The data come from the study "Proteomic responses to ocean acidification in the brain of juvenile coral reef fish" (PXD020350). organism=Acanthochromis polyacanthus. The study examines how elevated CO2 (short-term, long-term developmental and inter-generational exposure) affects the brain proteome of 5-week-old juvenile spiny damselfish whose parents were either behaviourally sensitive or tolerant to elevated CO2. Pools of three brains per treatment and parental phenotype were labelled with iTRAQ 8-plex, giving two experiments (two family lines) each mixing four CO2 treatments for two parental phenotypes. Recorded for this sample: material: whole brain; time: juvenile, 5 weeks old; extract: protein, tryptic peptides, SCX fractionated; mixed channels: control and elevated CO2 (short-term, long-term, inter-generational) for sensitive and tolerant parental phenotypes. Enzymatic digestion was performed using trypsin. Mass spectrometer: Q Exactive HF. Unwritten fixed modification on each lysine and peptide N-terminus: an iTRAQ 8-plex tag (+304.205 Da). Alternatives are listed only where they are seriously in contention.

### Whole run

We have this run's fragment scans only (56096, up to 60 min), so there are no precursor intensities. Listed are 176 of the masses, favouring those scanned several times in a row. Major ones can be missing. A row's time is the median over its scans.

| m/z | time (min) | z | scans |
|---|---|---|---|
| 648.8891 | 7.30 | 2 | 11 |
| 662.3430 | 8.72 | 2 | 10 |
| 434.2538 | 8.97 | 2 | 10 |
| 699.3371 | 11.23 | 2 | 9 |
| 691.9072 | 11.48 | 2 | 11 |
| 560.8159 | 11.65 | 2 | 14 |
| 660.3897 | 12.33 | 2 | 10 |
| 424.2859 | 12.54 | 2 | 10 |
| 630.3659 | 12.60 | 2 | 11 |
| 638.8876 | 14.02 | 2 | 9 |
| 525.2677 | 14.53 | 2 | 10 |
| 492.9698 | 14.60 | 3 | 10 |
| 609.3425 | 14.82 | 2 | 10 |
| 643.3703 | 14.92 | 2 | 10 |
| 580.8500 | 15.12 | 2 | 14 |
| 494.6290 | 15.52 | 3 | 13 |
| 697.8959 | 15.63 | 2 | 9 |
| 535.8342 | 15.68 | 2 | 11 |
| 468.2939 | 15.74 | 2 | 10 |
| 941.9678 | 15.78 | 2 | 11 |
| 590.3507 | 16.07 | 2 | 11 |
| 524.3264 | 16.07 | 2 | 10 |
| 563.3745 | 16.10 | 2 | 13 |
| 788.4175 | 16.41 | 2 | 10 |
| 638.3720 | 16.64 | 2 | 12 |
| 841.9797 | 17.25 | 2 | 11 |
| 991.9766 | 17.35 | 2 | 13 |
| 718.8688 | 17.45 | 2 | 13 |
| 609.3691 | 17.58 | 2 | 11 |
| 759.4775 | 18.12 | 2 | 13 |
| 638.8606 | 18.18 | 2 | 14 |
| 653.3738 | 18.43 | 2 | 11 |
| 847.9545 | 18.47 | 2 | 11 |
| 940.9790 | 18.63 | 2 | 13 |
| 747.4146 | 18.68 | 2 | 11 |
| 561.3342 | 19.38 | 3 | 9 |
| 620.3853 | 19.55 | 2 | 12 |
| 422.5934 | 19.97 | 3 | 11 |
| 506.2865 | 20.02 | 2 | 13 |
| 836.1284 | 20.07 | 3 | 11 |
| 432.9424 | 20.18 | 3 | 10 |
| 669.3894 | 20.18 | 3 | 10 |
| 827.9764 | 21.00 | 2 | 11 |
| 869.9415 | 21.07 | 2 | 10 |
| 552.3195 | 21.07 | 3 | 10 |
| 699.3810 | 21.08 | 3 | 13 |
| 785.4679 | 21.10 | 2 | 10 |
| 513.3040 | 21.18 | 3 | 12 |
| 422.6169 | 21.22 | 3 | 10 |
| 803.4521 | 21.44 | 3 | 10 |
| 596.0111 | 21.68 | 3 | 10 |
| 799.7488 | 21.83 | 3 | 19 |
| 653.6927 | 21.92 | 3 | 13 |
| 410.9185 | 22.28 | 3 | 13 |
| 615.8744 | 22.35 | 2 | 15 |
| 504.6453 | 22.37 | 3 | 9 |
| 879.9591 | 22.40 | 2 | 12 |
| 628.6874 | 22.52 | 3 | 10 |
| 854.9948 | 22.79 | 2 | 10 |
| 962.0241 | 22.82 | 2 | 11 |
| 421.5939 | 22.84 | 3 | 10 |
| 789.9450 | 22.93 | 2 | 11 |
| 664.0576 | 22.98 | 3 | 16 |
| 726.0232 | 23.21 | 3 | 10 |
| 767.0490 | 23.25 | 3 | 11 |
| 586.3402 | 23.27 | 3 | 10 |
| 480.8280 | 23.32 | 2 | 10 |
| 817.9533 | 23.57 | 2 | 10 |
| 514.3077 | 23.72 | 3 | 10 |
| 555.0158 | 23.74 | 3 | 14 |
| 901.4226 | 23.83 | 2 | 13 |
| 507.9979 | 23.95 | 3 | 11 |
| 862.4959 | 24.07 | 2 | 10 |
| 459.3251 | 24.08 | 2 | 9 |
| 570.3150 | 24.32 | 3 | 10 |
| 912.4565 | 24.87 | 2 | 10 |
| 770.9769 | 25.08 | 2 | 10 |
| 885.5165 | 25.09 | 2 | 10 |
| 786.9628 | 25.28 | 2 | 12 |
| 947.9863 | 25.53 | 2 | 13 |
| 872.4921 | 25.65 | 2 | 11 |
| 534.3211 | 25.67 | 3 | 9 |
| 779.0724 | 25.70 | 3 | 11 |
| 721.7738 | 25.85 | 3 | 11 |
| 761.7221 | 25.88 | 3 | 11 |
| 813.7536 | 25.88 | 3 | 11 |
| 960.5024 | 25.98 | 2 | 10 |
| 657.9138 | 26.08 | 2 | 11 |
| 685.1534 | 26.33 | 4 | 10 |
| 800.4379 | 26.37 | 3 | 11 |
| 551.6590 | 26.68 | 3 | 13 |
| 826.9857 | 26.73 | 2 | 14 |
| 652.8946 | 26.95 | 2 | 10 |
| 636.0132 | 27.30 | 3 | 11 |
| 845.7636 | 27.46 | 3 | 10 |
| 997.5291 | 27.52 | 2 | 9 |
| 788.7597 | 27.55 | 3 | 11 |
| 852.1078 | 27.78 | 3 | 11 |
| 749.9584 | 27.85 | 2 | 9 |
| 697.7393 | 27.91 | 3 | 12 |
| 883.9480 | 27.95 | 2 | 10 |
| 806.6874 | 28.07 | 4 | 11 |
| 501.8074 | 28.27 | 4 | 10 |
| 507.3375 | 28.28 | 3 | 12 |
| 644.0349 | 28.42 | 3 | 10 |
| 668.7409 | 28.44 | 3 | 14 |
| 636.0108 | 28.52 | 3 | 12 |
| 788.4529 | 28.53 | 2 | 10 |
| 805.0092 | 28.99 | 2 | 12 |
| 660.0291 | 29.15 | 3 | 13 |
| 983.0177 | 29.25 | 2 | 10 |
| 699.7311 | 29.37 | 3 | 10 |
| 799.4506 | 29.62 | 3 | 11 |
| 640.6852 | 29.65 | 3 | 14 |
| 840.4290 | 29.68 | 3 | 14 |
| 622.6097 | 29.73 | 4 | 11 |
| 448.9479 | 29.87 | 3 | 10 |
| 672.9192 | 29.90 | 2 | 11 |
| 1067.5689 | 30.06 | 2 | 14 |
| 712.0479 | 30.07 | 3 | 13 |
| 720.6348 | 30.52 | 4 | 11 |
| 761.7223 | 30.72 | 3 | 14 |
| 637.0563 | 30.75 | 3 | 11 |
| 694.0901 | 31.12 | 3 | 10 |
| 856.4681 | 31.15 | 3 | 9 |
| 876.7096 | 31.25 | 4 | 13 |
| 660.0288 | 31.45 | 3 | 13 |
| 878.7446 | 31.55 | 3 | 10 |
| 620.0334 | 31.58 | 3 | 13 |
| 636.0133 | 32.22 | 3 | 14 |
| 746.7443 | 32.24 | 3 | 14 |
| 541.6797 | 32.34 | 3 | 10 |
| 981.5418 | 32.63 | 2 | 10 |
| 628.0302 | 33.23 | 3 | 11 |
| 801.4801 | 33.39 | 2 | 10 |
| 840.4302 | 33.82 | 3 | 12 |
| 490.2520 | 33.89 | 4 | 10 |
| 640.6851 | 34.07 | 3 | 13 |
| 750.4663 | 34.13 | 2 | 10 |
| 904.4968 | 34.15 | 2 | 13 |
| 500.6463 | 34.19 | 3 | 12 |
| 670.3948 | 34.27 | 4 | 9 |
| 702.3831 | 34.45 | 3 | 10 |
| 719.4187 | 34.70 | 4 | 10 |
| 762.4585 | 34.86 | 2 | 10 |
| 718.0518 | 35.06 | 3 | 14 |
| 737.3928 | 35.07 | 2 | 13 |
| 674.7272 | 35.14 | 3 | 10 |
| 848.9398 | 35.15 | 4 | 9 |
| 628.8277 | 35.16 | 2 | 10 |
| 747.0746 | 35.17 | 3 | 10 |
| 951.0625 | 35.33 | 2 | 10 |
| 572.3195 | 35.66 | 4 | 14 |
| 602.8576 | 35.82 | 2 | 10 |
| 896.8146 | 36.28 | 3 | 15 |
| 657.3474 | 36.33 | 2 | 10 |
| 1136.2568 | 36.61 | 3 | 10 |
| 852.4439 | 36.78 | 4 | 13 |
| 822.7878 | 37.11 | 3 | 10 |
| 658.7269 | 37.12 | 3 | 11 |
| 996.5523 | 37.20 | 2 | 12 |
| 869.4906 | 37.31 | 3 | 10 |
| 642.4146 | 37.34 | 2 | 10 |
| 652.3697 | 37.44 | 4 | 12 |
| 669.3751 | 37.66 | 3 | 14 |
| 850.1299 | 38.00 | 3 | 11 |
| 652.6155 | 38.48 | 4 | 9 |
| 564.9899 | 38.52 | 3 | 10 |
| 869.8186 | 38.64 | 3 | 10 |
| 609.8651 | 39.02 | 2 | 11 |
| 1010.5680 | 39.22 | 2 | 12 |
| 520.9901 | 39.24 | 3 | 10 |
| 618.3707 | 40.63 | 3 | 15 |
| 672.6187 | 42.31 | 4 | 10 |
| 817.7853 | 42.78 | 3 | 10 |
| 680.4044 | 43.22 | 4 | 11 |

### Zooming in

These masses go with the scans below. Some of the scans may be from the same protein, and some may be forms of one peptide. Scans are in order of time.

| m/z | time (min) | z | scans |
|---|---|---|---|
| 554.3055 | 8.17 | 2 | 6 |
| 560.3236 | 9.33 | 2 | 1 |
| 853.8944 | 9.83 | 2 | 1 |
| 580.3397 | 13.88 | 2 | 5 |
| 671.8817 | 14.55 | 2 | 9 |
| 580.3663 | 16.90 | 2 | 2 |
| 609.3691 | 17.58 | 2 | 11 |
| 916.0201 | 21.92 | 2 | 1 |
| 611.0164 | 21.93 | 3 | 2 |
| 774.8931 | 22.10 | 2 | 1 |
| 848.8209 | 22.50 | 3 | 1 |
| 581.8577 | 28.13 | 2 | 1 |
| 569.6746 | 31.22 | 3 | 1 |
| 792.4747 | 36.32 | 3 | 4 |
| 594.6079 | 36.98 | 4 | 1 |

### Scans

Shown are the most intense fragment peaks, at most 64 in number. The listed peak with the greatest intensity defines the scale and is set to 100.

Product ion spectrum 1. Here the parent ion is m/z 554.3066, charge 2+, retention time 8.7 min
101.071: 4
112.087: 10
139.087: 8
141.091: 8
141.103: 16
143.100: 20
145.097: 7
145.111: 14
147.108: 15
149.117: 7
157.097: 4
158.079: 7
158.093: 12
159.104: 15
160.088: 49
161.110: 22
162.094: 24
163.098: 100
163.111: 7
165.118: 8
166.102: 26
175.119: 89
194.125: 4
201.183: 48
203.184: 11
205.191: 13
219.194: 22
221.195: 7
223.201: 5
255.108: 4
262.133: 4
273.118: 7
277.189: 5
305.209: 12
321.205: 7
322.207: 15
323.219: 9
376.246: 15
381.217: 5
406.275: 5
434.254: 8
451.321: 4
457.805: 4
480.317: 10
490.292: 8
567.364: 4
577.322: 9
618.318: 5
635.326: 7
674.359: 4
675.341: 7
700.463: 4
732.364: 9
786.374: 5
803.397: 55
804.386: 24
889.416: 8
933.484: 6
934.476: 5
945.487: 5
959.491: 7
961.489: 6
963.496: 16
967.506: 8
Assigned peaks: y1 +R (175.119), y5 (618.318), y6 +N (732.364), b1 +A (376.246), b2 +N (490.292), b3 +S (577.322), b6 +LQD (933.484), y1-NH3 (158.093), y2-NH3 (273.118), immonium Q (101.071), immonium R-NH3 (112.087), tag ion (305.209)
Putative peptide: ANSLQDR - 0.98
From: Wiskott-Aldrich syndrome protein family member (A0A3Q1FRG5)

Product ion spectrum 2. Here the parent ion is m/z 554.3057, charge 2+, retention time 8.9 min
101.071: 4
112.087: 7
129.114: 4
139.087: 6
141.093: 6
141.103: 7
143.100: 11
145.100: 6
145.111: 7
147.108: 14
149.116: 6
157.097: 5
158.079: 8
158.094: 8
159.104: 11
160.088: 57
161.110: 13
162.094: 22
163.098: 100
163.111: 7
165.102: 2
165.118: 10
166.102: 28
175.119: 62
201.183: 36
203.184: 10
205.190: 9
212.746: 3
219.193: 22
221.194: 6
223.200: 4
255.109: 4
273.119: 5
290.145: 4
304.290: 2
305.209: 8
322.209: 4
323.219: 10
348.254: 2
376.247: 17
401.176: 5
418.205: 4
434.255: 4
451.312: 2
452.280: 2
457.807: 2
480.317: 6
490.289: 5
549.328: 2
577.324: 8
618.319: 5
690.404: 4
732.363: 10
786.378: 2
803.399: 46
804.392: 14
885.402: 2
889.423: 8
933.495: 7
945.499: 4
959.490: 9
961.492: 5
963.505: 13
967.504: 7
The same precursor as scan 1 and at about the same time. Shared peaks include scan 1's b1, b2, b3, b6, y1, y5 and y6.
Assigned peaks: y1 +R (175.119), y2 +D (290.145), y3 +Q (418.205), y5 +SL (618.319), y6 +N (732.363), b1 +A (376.247), b2 +N (490.289), b3 +S (577.324), b4 +L (690.404), b6 +QD (933.495), y1-NH3 (158.094), y2-NH3 (273.119), y3-NH3 (401.176), a1 (348.254), a3 (549.328), immonium Q (101.071), immonium R-NH3 (112.087), immonium R (129.114)
Putative peptide: ANSLQDR - 0.99
From: Wiskott-Aldrich syndrome protein family member (A0A3Q1FRG5)

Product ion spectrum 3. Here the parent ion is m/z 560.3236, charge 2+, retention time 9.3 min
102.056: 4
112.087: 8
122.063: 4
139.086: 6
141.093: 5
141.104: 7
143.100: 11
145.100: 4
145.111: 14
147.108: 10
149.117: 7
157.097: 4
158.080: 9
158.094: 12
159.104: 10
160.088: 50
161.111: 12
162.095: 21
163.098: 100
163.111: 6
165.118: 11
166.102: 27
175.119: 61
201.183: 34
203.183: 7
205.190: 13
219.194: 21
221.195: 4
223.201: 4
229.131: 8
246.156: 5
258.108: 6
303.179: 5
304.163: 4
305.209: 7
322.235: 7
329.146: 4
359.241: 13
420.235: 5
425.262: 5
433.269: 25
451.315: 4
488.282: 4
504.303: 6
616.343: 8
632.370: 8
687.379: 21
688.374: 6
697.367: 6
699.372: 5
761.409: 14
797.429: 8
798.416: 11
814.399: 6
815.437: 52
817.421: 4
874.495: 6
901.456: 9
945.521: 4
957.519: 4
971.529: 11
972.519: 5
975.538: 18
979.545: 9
Assigned peaks: y1 +R (175.119), y2 +A (246.156), y3 +L (359.241), y4 +E (488.282), y5 +Q (616.343), y6 +A (687.379), b1 +Q (433.269), b2 +A (504.303), b3 +Q (632.370), b4 +E (761.409), b5 +L (874.495), b6 +A (945.521), y1-NH3 (158.094), y2-NH3 (229.131), int. AQE (329.146), immonium E (102.056), immonium R-NH3 (112.087)
Putative peptide: QAQELAR - 0.99
From: GTPase KRas (A0A3Q1FX20)

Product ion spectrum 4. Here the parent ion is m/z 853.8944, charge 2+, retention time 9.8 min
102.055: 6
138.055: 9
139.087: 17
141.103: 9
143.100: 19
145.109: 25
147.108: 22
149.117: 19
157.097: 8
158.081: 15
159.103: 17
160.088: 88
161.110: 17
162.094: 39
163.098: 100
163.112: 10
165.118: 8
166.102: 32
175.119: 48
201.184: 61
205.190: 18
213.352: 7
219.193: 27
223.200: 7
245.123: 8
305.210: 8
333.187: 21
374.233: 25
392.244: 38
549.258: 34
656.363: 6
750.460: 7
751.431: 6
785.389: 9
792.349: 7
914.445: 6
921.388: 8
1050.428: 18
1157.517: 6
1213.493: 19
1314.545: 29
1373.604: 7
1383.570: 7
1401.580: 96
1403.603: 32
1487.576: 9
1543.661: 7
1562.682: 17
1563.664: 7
Assigned peaks: y1 +R (175.119), y3 +AS (333.187), y5 +SE (549.258), y7 +NE (792.349), y8 +E (921.388), y9 +E (1050.428), y10 +Y (1213.493), y11 +T (1314.545), b1 +S (392.244), b3 +TY (656.363), b4 +E (785.389), b5 +E (914.445), b7 +NE (1157.517), b9 +SE (1373.604), y2-NH3 (245.123), immonium E (102.055), tag ion (305.210)
Putative peptide: STYEENESEASR picked at isotope +1 - 0.99
From: Si:ch1073-186i23.1 (A0A3Q1EUC0)

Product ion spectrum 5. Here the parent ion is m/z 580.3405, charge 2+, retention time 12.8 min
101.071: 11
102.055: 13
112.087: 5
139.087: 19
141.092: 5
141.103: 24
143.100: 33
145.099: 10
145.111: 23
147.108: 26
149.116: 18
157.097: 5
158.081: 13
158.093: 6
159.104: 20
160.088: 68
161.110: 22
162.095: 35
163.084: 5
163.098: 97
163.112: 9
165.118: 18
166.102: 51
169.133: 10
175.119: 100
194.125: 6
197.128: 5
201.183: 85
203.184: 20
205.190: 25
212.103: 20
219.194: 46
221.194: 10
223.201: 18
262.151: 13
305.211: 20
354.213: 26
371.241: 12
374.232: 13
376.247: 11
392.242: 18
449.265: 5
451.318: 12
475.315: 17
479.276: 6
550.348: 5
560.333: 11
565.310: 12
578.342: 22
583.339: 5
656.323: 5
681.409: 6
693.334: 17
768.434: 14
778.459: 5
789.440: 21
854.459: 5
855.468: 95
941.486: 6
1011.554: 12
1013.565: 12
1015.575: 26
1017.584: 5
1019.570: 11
Assigned peaks: y1 +R (175.119), y3 +PV (371.241), y6 +VPN (681.409), y7 +S (768.434), b1 +S (392.242), b2 +S (479.276), b3 +V (578.342), b5 +PN (789.440), y1-NH3 (158.093), y3-NH3 (354.213), y5-NH3 (565.310), b3-H2O (560.333), a3 (550.348), immonium R-NH3 (112.087), tag ion (305.211)
Putative peptide: SSVPNPVR - 0.98
From: Wiskott-Aldrich syndrome protein family member (A0A3Q1FRG5)

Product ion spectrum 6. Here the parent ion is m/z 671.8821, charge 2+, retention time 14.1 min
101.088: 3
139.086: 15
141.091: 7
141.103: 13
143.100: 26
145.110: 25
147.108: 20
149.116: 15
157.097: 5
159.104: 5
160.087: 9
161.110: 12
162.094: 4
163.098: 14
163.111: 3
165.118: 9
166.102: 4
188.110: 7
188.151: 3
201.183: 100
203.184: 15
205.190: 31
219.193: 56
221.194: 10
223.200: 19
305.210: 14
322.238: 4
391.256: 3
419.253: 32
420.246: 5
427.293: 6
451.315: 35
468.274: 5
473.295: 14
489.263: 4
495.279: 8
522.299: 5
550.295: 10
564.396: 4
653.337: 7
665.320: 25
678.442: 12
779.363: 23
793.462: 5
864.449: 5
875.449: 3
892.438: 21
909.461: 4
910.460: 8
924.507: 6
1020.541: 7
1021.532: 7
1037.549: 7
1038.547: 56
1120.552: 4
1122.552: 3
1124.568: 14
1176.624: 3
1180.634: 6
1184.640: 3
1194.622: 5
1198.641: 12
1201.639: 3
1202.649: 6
Assigned peaks: no ion series assigned
Putative peptide: not identified

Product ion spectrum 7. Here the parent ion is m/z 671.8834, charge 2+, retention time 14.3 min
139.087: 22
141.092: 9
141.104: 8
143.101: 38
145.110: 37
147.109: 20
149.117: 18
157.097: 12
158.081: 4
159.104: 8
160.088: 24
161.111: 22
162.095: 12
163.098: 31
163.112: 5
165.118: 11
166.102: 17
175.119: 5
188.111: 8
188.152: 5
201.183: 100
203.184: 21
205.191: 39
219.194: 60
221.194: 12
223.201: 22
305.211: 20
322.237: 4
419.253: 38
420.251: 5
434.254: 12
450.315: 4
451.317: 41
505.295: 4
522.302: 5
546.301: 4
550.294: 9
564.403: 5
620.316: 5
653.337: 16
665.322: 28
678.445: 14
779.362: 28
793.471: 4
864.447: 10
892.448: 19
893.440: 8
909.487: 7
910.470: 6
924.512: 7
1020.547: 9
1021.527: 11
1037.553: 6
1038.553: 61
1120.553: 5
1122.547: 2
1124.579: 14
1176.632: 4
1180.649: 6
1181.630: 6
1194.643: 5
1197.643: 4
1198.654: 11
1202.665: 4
Assigned peaks: no ion series assigned
Putative peptide: no confident match

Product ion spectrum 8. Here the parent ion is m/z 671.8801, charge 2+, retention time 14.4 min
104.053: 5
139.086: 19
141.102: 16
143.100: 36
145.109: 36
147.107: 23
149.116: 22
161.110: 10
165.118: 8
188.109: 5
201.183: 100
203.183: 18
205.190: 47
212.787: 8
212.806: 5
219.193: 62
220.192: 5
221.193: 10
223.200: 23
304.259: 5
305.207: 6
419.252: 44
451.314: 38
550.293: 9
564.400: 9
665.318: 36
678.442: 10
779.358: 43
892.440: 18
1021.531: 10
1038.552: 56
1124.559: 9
Assigned peaks: y1 +K (451.314), y3 +LN (678.442), b3 +GMG (550.293), b4 +D (665.318), b6 +LN (892.440), immonium M (104.053)
Putative peptide: GMGDLNK - 0.30 / GMGDNLK - 0.05 / something else - 0.65
These differ by one swap of neighbours.
From: Si:ch1073-186i23.1 (A0A3Q1EUC0), if the peptide is right

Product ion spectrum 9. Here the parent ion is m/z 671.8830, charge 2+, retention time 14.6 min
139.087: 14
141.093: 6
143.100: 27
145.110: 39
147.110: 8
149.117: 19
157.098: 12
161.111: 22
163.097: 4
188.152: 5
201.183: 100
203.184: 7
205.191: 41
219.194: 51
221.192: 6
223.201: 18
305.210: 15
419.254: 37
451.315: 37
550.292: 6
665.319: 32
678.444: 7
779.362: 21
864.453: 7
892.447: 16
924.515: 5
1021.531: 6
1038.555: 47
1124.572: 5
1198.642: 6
Assigned peaks: no ion series assigned
Putative peptide: unidentified

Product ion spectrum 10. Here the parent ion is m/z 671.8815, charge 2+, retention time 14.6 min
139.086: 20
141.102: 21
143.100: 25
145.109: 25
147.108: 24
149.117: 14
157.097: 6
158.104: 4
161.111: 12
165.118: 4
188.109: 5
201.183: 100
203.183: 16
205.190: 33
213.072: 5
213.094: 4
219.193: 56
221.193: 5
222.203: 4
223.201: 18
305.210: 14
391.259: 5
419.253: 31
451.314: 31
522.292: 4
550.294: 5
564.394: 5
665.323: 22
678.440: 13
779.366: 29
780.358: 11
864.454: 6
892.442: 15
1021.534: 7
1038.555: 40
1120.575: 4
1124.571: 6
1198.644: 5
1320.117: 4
Assigned peaks: y1 +K (451.314), y3 +LN (678.440), b3 +GMG (550.294), b4 +D (665.323), b6 +LN (892.442), a3 (522.292), a6 (864.454), tag ion (305.210)
Putative peptide: GMGDLNK - 0.25 / something else - 0.75
From: Si:ch1073-186i23.1 (A0A3Q1EUC0), if the peptide is right

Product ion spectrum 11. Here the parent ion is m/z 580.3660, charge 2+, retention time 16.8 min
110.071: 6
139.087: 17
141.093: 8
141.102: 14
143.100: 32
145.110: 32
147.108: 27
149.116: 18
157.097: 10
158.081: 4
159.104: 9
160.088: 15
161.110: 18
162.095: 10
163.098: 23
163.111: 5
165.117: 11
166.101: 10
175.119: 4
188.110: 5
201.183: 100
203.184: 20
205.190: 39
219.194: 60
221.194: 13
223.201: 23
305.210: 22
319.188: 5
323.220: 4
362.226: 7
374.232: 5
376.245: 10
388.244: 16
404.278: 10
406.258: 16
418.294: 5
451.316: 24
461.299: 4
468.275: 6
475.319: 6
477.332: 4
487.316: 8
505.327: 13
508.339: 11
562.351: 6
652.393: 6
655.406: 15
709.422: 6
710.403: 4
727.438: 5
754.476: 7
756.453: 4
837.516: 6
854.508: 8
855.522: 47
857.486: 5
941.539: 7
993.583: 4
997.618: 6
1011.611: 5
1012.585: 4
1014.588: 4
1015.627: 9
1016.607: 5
Assigned peaks: no ion series assigned
Putative peptide: unassigned

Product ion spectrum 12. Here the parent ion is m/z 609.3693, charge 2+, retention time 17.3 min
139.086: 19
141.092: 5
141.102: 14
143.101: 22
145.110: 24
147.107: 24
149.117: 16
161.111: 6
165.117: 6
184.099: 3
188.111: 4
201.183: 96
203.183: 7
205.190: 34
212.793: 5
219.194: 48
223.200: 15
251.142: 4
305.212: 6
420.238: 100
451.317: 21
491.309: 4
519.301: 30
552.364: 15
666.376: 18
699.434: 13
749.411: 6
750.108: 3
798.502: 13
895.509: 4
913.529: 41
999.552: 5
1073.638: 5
Assigned peaks: no ion series assigned
Putative peptide: no peptide assigned

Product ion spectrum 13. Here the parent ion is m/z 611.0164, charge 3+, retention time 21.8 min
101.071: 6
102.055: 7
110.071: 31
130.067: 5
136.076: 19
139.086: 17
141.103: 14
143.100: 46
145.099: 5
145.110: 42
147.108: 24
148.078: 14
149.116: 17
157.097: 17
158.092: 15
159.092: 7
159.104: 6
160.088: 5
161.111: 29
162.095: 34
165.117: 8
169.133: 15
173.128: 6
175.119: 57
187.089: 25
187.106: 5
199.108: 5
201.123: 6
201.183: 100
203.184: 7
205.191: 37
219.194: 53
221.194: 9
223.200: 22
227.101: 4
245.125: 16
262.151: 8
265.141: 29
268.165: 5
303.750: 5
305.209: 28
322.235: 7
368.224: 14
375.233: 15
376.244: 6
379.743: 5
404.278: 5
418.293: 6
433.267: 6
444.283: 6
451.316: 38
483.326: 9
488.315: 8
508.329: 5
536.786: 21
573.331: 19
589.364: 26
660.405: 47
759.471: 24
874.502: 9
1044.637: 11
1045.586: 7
Assigned peaks: y1 +R (175.119), y2 +S (262.151), y3 +L (375.233), y4 +I (488.315), y5 +T (589.364), y6 +A (660.405), y7 +V (759.471), y8 +D (874.502), b7^2 (536.786), y1-NH3 (158.092), y2-NH3 (245.125), b2-NH3 (573.331), immonium E (102.055)
Putative peptide: REPVGNDVATILSR - 0.99
From: Wiskott-Aldrich syndrome protein family member (A0A3Q1FRG5)

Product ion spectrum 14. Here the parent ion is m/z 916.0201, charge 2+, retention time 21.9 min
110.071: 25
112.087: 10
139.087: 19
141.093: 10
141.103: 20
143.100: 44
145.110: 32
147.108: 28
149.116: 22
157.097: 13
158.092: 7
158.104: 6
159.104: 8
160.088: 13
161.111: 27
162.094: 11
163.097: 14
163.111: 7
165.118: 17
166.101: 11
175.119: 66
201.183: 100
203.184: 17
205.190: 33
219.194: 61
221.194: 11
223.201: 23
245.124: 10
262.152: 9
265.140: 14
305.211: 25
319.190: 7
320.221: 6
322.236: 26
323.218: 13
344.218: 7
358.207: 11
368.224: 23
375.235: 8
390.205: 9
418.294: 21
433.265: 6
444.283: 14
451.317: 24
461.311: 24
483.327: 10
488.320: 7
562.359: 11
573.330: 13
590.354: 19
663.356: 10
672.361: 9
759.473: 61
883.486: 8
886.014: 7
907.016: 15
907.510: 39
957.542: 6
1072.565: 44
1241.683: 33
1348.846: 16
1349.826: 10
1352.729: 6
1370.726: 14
The same neutral mass as scan 13, at another charge and at about the same time. Shared peaks include scan 13's y1, y2, y3, y4 and y7.
Assigned peaks: y1 +R (175.119), y2 +S (262.152), y3 +L (375.235), y4 +I (488.320), y7 +VAT (759.473), y12 (1241.683), y13 +E (1370.726), b1 +R (461.311), b2 +E (590.354), b6 (957.542), b7 +D (1072.565), b10^2 +VAT (672.361), y1-NH3 (158.092), y2-NH3 (245.124), y3-NH3 (358.207), y13-H2O (1352.729), b2-NH3 (573.330), b10-H2O^2 (663.356), a2 (562.359), precursor-H2O^2 (907.016), precursor-NH3^2 (907.510), immonium R-NH3 (112.087), tag ion (305.211)
Putative peptide: REPVGNDVATILSR - 0.99
From: Wiskott-Aldrich syndrome protein family member (A0A3Q1FRG5)

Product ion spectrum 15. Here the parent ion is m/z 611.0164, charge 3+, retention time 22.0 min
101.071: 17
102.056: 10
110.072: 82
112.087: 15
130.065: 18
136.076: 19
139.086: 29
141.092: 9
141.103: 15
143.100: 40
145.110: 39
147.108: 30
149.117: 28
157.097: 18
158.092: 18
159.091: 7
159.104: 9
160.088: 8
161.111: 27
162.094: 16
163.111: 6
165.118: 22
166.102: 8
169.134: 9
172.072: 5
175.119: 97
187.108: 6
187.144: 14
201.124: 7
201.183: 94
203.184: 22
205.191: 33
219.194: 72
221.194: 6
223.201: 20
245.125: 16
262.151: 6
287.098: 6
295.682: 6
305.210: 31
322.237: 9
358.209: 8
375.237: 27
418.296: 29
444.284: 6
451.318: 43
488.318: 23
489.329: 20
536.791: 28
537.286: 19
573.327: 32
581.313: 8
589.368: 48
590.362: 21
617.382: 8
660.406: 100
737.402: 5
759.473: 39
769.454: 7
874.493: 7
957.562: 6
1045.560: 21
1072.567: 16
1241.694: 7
Same precursor as scan 13 and at about the same time. Recurring here: scan 13's y1, y2, y3, y4, y5, y6, y7 and y8.
Assigned peaks: y1 +R (175.119), y2 +S (262.151), y3 +L (375.237), y4 +I (488.318), y5 +T (589.368), y6 +A (660.406), y7 +V (759.473), y8 +D (874.493), y10 +GN (1045.560), y12 +PV (1241.694), b2 +RE (590.362), b2^2 (295.682), b7 (1072.567), b7^2 (536.791), y1-NH3 (158.092), y2-NH3 (245.125), y3-NH3 (358.209), b2-NH3 (573.327), b4-NH3 (769.454), int. GND (287.098), immonium E (102.056), immonium R-NH3 (112.087)
Putative peptide: REPVGNDVATILSR - 0.99
From: Wiskott-Aldrich syndrome protein family member (A0A3Q1FRG5)

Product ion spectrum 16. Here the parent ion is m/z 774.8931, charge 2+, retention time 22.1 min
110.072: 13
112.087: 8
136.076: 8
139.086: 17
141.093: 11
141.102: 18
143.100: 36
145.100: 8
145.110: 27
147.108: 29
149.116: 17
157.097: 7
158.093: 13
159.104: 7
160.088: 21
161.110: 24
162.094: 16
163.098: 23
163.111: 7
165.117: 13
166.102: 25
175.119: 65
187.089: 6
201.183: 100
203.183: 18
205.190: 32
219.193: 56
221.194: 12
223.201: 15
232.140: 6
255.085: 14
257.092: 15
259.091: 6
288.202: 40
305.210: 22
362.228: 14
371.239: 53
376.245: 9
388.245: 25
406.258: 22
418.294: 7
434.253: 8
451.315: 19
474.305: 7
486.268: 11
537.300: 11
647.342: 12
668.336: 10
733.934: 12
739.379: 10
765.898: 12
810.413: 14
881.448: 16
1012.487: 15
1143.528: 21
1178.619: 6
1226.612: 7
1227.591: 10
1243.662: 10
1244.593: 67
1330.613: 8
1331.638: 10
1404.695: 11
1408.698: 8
Assigned peaks: y1 +R (175.119), y2 +G (232.140), y7 (647.342), y8 +Y (810.413), y9 +A (881.448), y10 +M (1012.487), y11 +M (1143.528), b1 +T (406.258), b2 +M (537.300), b3 +M (668.336), b4 +A (739.379), y1-NH3 (158.093), y5-NH3 (486.268), immonium R-NH3 (112.087), immonium Y (136.076), tag ion (305.210)
Putative peptide: TMMAYGSGTLGR - 0.99
From: Wiskott-Aldrich syndrome protein family member (A0A3Q1FRG5)

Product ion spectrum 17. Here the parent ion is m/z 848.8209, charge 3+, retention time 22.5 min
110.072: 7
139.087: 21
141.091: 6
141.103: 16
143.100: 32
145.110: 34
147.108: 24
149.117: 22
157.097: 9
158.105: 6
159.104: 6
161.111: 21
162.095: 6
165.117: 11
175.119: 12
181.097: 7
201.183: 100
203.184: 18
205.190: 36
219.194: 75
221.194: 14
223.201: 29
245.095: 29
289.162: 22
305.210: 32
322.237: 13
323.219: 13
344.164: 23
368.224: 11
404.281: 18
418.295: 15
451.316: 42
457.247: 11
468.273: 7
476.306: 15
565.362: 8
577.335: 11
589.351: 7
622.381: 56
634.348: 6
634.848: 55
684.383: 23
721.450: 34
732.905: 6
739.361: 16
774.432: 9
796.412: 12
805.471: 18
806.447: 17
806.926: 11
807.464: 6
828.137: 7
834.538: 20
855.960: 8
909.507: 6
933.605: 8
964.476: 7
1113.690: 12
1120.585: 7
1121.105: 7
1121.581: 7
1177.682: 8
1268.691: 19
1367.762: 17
Assigned peaks: y1 +K (451.316), y2 +N (565.362), y3 +G (622.381), y4 +V (721.450), y5 +L (834.538), y6 +V (933.605), y8 +PM[Oxidation] (1177.682), y8^2 (589.351), b1 +V (404.281), b3^2 +KD (476.306), b5^2 +SD (577.335), b6 +D (1268.691), b6^2 (634.848), b7 +V (1367.762), b7^2 (684.383), b8^2 +P (732.905), b10^2 +M[Oxidation]V (855.960), y8-CH4SO (1113.690), int. VPM[Oxidation] (344.164), int. PM[Oxidation]VL (457.247), tag ion (305.210)
Putative peptide: VKDSDDVPM[Oxidation]VLVGNK - 0.99
From: GTPase KRas (A0A3Q1FX20)

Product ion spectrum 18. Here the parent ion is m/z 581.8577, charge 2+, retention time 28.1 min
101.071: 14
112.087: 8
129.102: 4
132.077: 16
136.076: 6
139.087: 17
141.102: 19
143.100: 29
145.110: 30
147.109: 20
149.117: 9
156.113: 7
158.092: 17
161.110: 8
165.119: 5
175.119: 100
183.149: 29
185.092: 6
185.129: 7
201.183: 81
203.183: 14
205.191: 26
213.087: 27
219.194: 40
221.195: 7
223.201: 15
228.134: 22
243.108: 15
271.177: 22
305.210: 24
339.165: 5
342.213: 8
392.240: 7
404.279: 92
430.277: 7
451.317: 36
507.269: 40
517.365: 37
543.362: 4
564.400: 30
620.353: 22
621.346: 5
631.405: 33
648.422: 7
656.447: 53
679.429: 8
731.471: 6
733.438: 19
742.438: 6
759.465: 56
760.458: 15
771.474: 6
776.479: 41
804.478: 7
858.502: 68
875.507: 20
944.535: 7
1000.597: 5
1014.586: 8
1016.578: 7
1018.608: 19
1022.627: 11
Assigned peaks: y1 +R (175.119), y4 +AAI (430.277), y5 +L (543.362), y6 +L (656.447), y7 +D (771.474), b1 +S (392.240), b2 +D (507.269), b3 +L (620.353), b4 +L (733.438), b5 +A (804.478), b6 +A (875.507), y1-NH3 (158.092), y2-NH3 (271.177), y3-NH3 (342.213), a5 (776.479), immonium R-NH3 (112.087), tag ion (305.210)
Putative peptide: SDLLAAIR - 0.99
From: Wiskott-Aldrich syndrome protein family member (A0A3Q1FRG5)

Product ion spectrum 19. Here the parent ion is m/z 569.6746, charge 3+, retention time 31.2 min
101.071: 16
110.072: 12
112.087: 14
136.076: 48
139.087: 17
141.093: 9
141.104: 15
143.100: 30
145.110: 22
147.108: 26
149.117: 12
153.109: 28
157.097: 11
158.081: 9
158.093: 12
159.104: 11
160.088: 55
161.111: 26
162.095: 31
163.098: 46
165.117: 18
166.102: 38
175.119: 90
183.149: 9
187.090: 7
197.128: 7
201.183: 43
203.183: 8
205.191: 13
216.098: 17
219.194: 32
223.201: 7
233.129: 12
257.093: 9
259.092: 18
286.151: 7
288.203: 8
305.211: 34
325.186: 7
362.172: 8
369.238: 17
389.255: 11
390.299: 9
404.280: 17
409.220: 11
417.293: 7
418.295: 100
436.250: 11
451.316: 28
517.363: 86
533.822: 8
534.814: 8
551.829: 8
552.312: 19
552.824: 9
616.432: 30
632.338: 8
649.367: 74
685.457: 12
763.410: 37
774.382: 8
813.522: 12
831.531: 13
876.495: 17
Assigned peaks: y1 +R (175.119), y2 +L (288.203), y3 +T (389.255), y4 +Y (552.312), y5 +P (649.367), y5^2 (325.186), y6 +N (763.410), y7 +L (876.495), b1 +I (418.295), b2 +V (517.363), b3 +V (616.432), b5 +SQ (831.531), y1-NH3 (158.093), y5-NH3 (632.338), b4-H2O (685.457), b5-H2O (813.522), a1 (390.299), int. SQ (216.098), int. PYT (362.172), immonium Q (101.071), immonium R-NH3 (112.087), immonium Y (136.076), tag ion (305.211)
Putative peptide: IVVSQLNPYTLR - 0.99
From: Si:ch1073-186i23.1 (A0A3Q1EUC0)

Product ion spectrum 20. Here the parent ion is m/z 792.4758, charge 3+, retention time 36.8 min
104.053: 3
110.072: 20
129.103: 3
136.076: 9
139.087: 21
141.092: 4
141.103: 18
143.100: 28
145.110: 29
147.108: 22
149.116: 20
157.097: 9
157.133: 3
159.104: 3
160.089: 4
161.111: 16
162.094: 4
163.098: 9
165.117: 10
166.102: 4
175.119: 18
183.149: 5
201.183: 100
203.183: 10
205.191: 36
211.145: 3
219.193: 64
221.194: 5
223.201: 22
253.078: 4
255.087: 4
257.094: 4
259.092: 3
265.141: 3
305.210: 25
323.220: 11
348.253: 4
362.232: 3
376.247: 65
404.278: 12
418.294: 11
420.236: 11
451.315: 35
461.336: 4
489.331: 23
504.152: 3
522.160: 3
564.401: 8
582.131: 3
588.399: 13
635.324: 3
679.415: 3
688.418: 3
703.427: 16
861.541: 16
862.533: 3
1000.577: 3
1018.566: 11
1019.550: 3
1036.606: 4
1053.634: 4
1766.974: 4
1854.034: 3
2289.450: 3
Assigned peaks: y1 +K (451.315), y2 +L (564.401), y5 +PEA (861.541), y9^2 (679.415), y15^2 (1000.577), b1 +A (376.247), b2 +I (489.331), b3 +V (588.399), b4 +D (703.427), b7 +TVD (1018.566), a1 (348.253), a2 (461.336), tag ion (305.210)
Putative peptide: AIVDTVDNLLRPEALK - 0.99
From: Si:ch1073-186i23.1 (A0A3Q1EUC0)

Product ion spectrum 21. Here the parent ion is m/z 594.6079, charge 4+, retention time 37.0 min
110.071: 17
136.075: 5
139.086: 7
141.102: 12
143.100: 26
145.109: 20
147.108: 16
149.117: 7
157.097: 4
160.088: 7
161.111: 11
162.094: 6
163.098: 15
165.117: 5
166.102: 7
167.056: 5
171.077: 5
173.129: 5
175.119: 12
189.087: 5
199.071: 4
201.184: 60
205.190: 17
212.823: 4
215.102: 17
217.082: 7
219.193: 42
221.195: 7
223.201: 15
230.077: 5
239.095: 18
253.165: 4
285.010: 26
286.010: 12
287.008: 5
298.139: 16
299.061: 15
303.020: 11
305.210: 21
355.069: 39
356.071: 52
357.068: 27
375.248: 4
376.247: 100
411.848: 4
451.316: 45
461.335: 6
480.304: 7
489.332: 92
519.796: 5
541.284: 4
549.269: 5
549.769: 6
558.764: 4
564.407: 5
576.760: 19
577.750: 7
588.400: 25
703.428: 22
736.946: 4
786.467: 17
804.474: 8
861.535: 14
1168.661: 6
Same neutral mass as scan 20, in a different charge state and at about the same time. The peaks in common include that scan's b1, b2, b3, b4, y1, y2 and y5.
Assigned peaks: y1 +K (451.316), y2 +L (564.407), y5 +PEA (861.535), y10^2 (736.946), y11^2 +V (786.467), b1 +A (376.247), b2 +I (489.332), b3 +V (588.400), b4 +D (703.428), b5 +T (804.474), a2 (461.335), int. PEA (298.139), tag ion (305.210)
Putative peptide: AIVDTVDNLLRPEALK - 0.99
From: Si:ch1073-186i23.1 (A0A3Q1EUC0)

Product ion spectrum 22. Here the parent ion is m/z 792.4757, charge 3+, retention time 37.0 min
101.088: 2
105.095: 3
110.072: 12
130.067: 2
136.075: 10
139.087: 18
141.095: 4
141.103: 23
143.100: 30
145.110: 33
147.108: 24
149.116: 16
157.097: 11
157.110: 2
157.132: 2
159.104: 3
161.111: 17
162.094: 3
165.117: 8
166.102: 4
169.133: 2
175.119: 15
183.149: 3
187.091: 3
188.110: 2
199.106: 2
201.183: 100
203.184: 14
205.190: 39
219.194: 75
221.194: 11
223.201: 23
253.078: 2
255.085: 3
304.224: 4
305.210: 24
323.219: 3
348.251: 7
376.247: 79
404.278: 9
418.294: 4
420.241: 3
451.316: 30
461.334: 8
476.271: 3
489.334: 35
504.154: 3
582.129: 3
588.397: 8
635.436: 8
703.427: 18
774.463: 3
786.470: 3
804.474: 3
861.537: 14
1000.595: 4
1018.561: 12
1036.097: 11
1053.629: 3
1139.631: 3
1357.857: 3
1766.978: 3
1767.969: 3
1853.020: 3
The same precursor as scan 20 and at about the same time. The peaks in common include scan 20's b1, b2, b3, b4, b7, y1, y5 and y15^2.
Assigned peaks: y1 +K (451.316), y3 +AL (635.436), y5 +PE (861.537), y9 (1357.857), y11^2 +VD (786.470), y15^2 (1000.595), b1 +A (376.247), b2 +I (489.334), b3 +V (588.397), b4 +D (703.427), b5 +T (804.474), b7 +VD (1018.561), a1 (348.251), a2 (461.334), tag ion (305.210)
Putative peptide: AIVDTVDNLLRPEALK - 0.99
From: Si:ch1073-186i23.1 (A0A3Q1EUC0)

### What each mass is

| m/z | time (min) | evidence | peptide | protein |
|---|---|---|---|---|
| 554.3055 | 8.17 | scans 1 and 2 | ANSLQDR | Wiskott-Aldrich syndrome protein family member (A0A3Q1FRG5) |
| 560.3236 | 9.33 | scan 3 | QAQELAR | GTPase KRas (A0A3Q1FX20) |
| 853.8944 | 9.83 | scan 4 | STYEENESEASR picked at isotope +1 | Si:ch1073-186i23.1 (A0A3Q1EUC0) |
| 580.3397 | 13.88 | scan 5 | SSVPNPVR | Wiskott-Aldrich syndrome protein family member (A0A3Q1FRG5) |
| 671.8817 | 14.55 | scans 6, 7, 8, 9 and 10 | GMGDLNK (only a guess) | Si:ch1073-186i23.1 (A0A3Q1EUC0), if the peptide is right |
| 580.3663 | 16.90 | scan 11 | unassigned | - |
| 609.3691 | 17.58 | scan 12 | unassigned | - |
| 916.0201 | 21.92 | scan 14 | REPVGNDVATILSR | Wiskott-Aldrich syndrome protein family member (A0A3Q1FRG5) |
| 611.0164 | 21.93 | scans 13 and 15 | REPVGNDVATILSR | Wiskott-Aldrich syndrome protein family member (A0A3Q1FRG5) |
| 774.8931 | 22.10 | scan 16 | TMMAYGSGTLGR | Wiskott-Aldrich syndrome protein family member (A0A3Q1FRG5) |
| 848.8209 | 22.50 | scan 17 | VKDSDDVPM[Oxidation]VLVGNK | GTPase KRas (A0A3Q1FX20) |
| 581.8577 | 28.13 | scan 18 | SDLLAAIR | Wiskott-Aldrich syndrome protein family member (A0A3Q1FRG5) |
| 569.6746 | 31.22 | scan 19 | IVVSQLNPYTLR | Si:ch1073-186i23.1 (A0A3Q1EUC0) |
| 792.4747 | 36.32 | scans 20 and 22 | AIVDTVDNLLRPEALK | Si:ch1073-186i23.1 (A0A3Q1EUC0) |
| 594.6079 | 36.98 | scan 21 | AIVDTVDNLLRPEALK | Si:ch1073-186i23.1 (A0A3Q1EUC0) |

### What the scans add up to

- Scans 1, 2, 5, 13, 14, 15, 16 and 18: 5 peptides of Wiskott-Aldrich syndrome protein family member (A0A3Q1FRG5). These scans cover residues 66-72, 115-122, 318-329, 454-461 and 479-492 of its 514 residues.
- Scans 3 and 17: 2 peptides of GTPase KRas (A0A3Q1FX20). These scans cover residues 103-117 and 129-135 of its 189 residues.
- Scans 4, 19, 20, 21 and 22: 3 peptides of Si:ch1073-186i23.1 (A0A3Q1EUC0). These scans cover residues 292-303, 332-343 and 617-632 of its 1502 residues. Scans 8 and 10 may belong here too.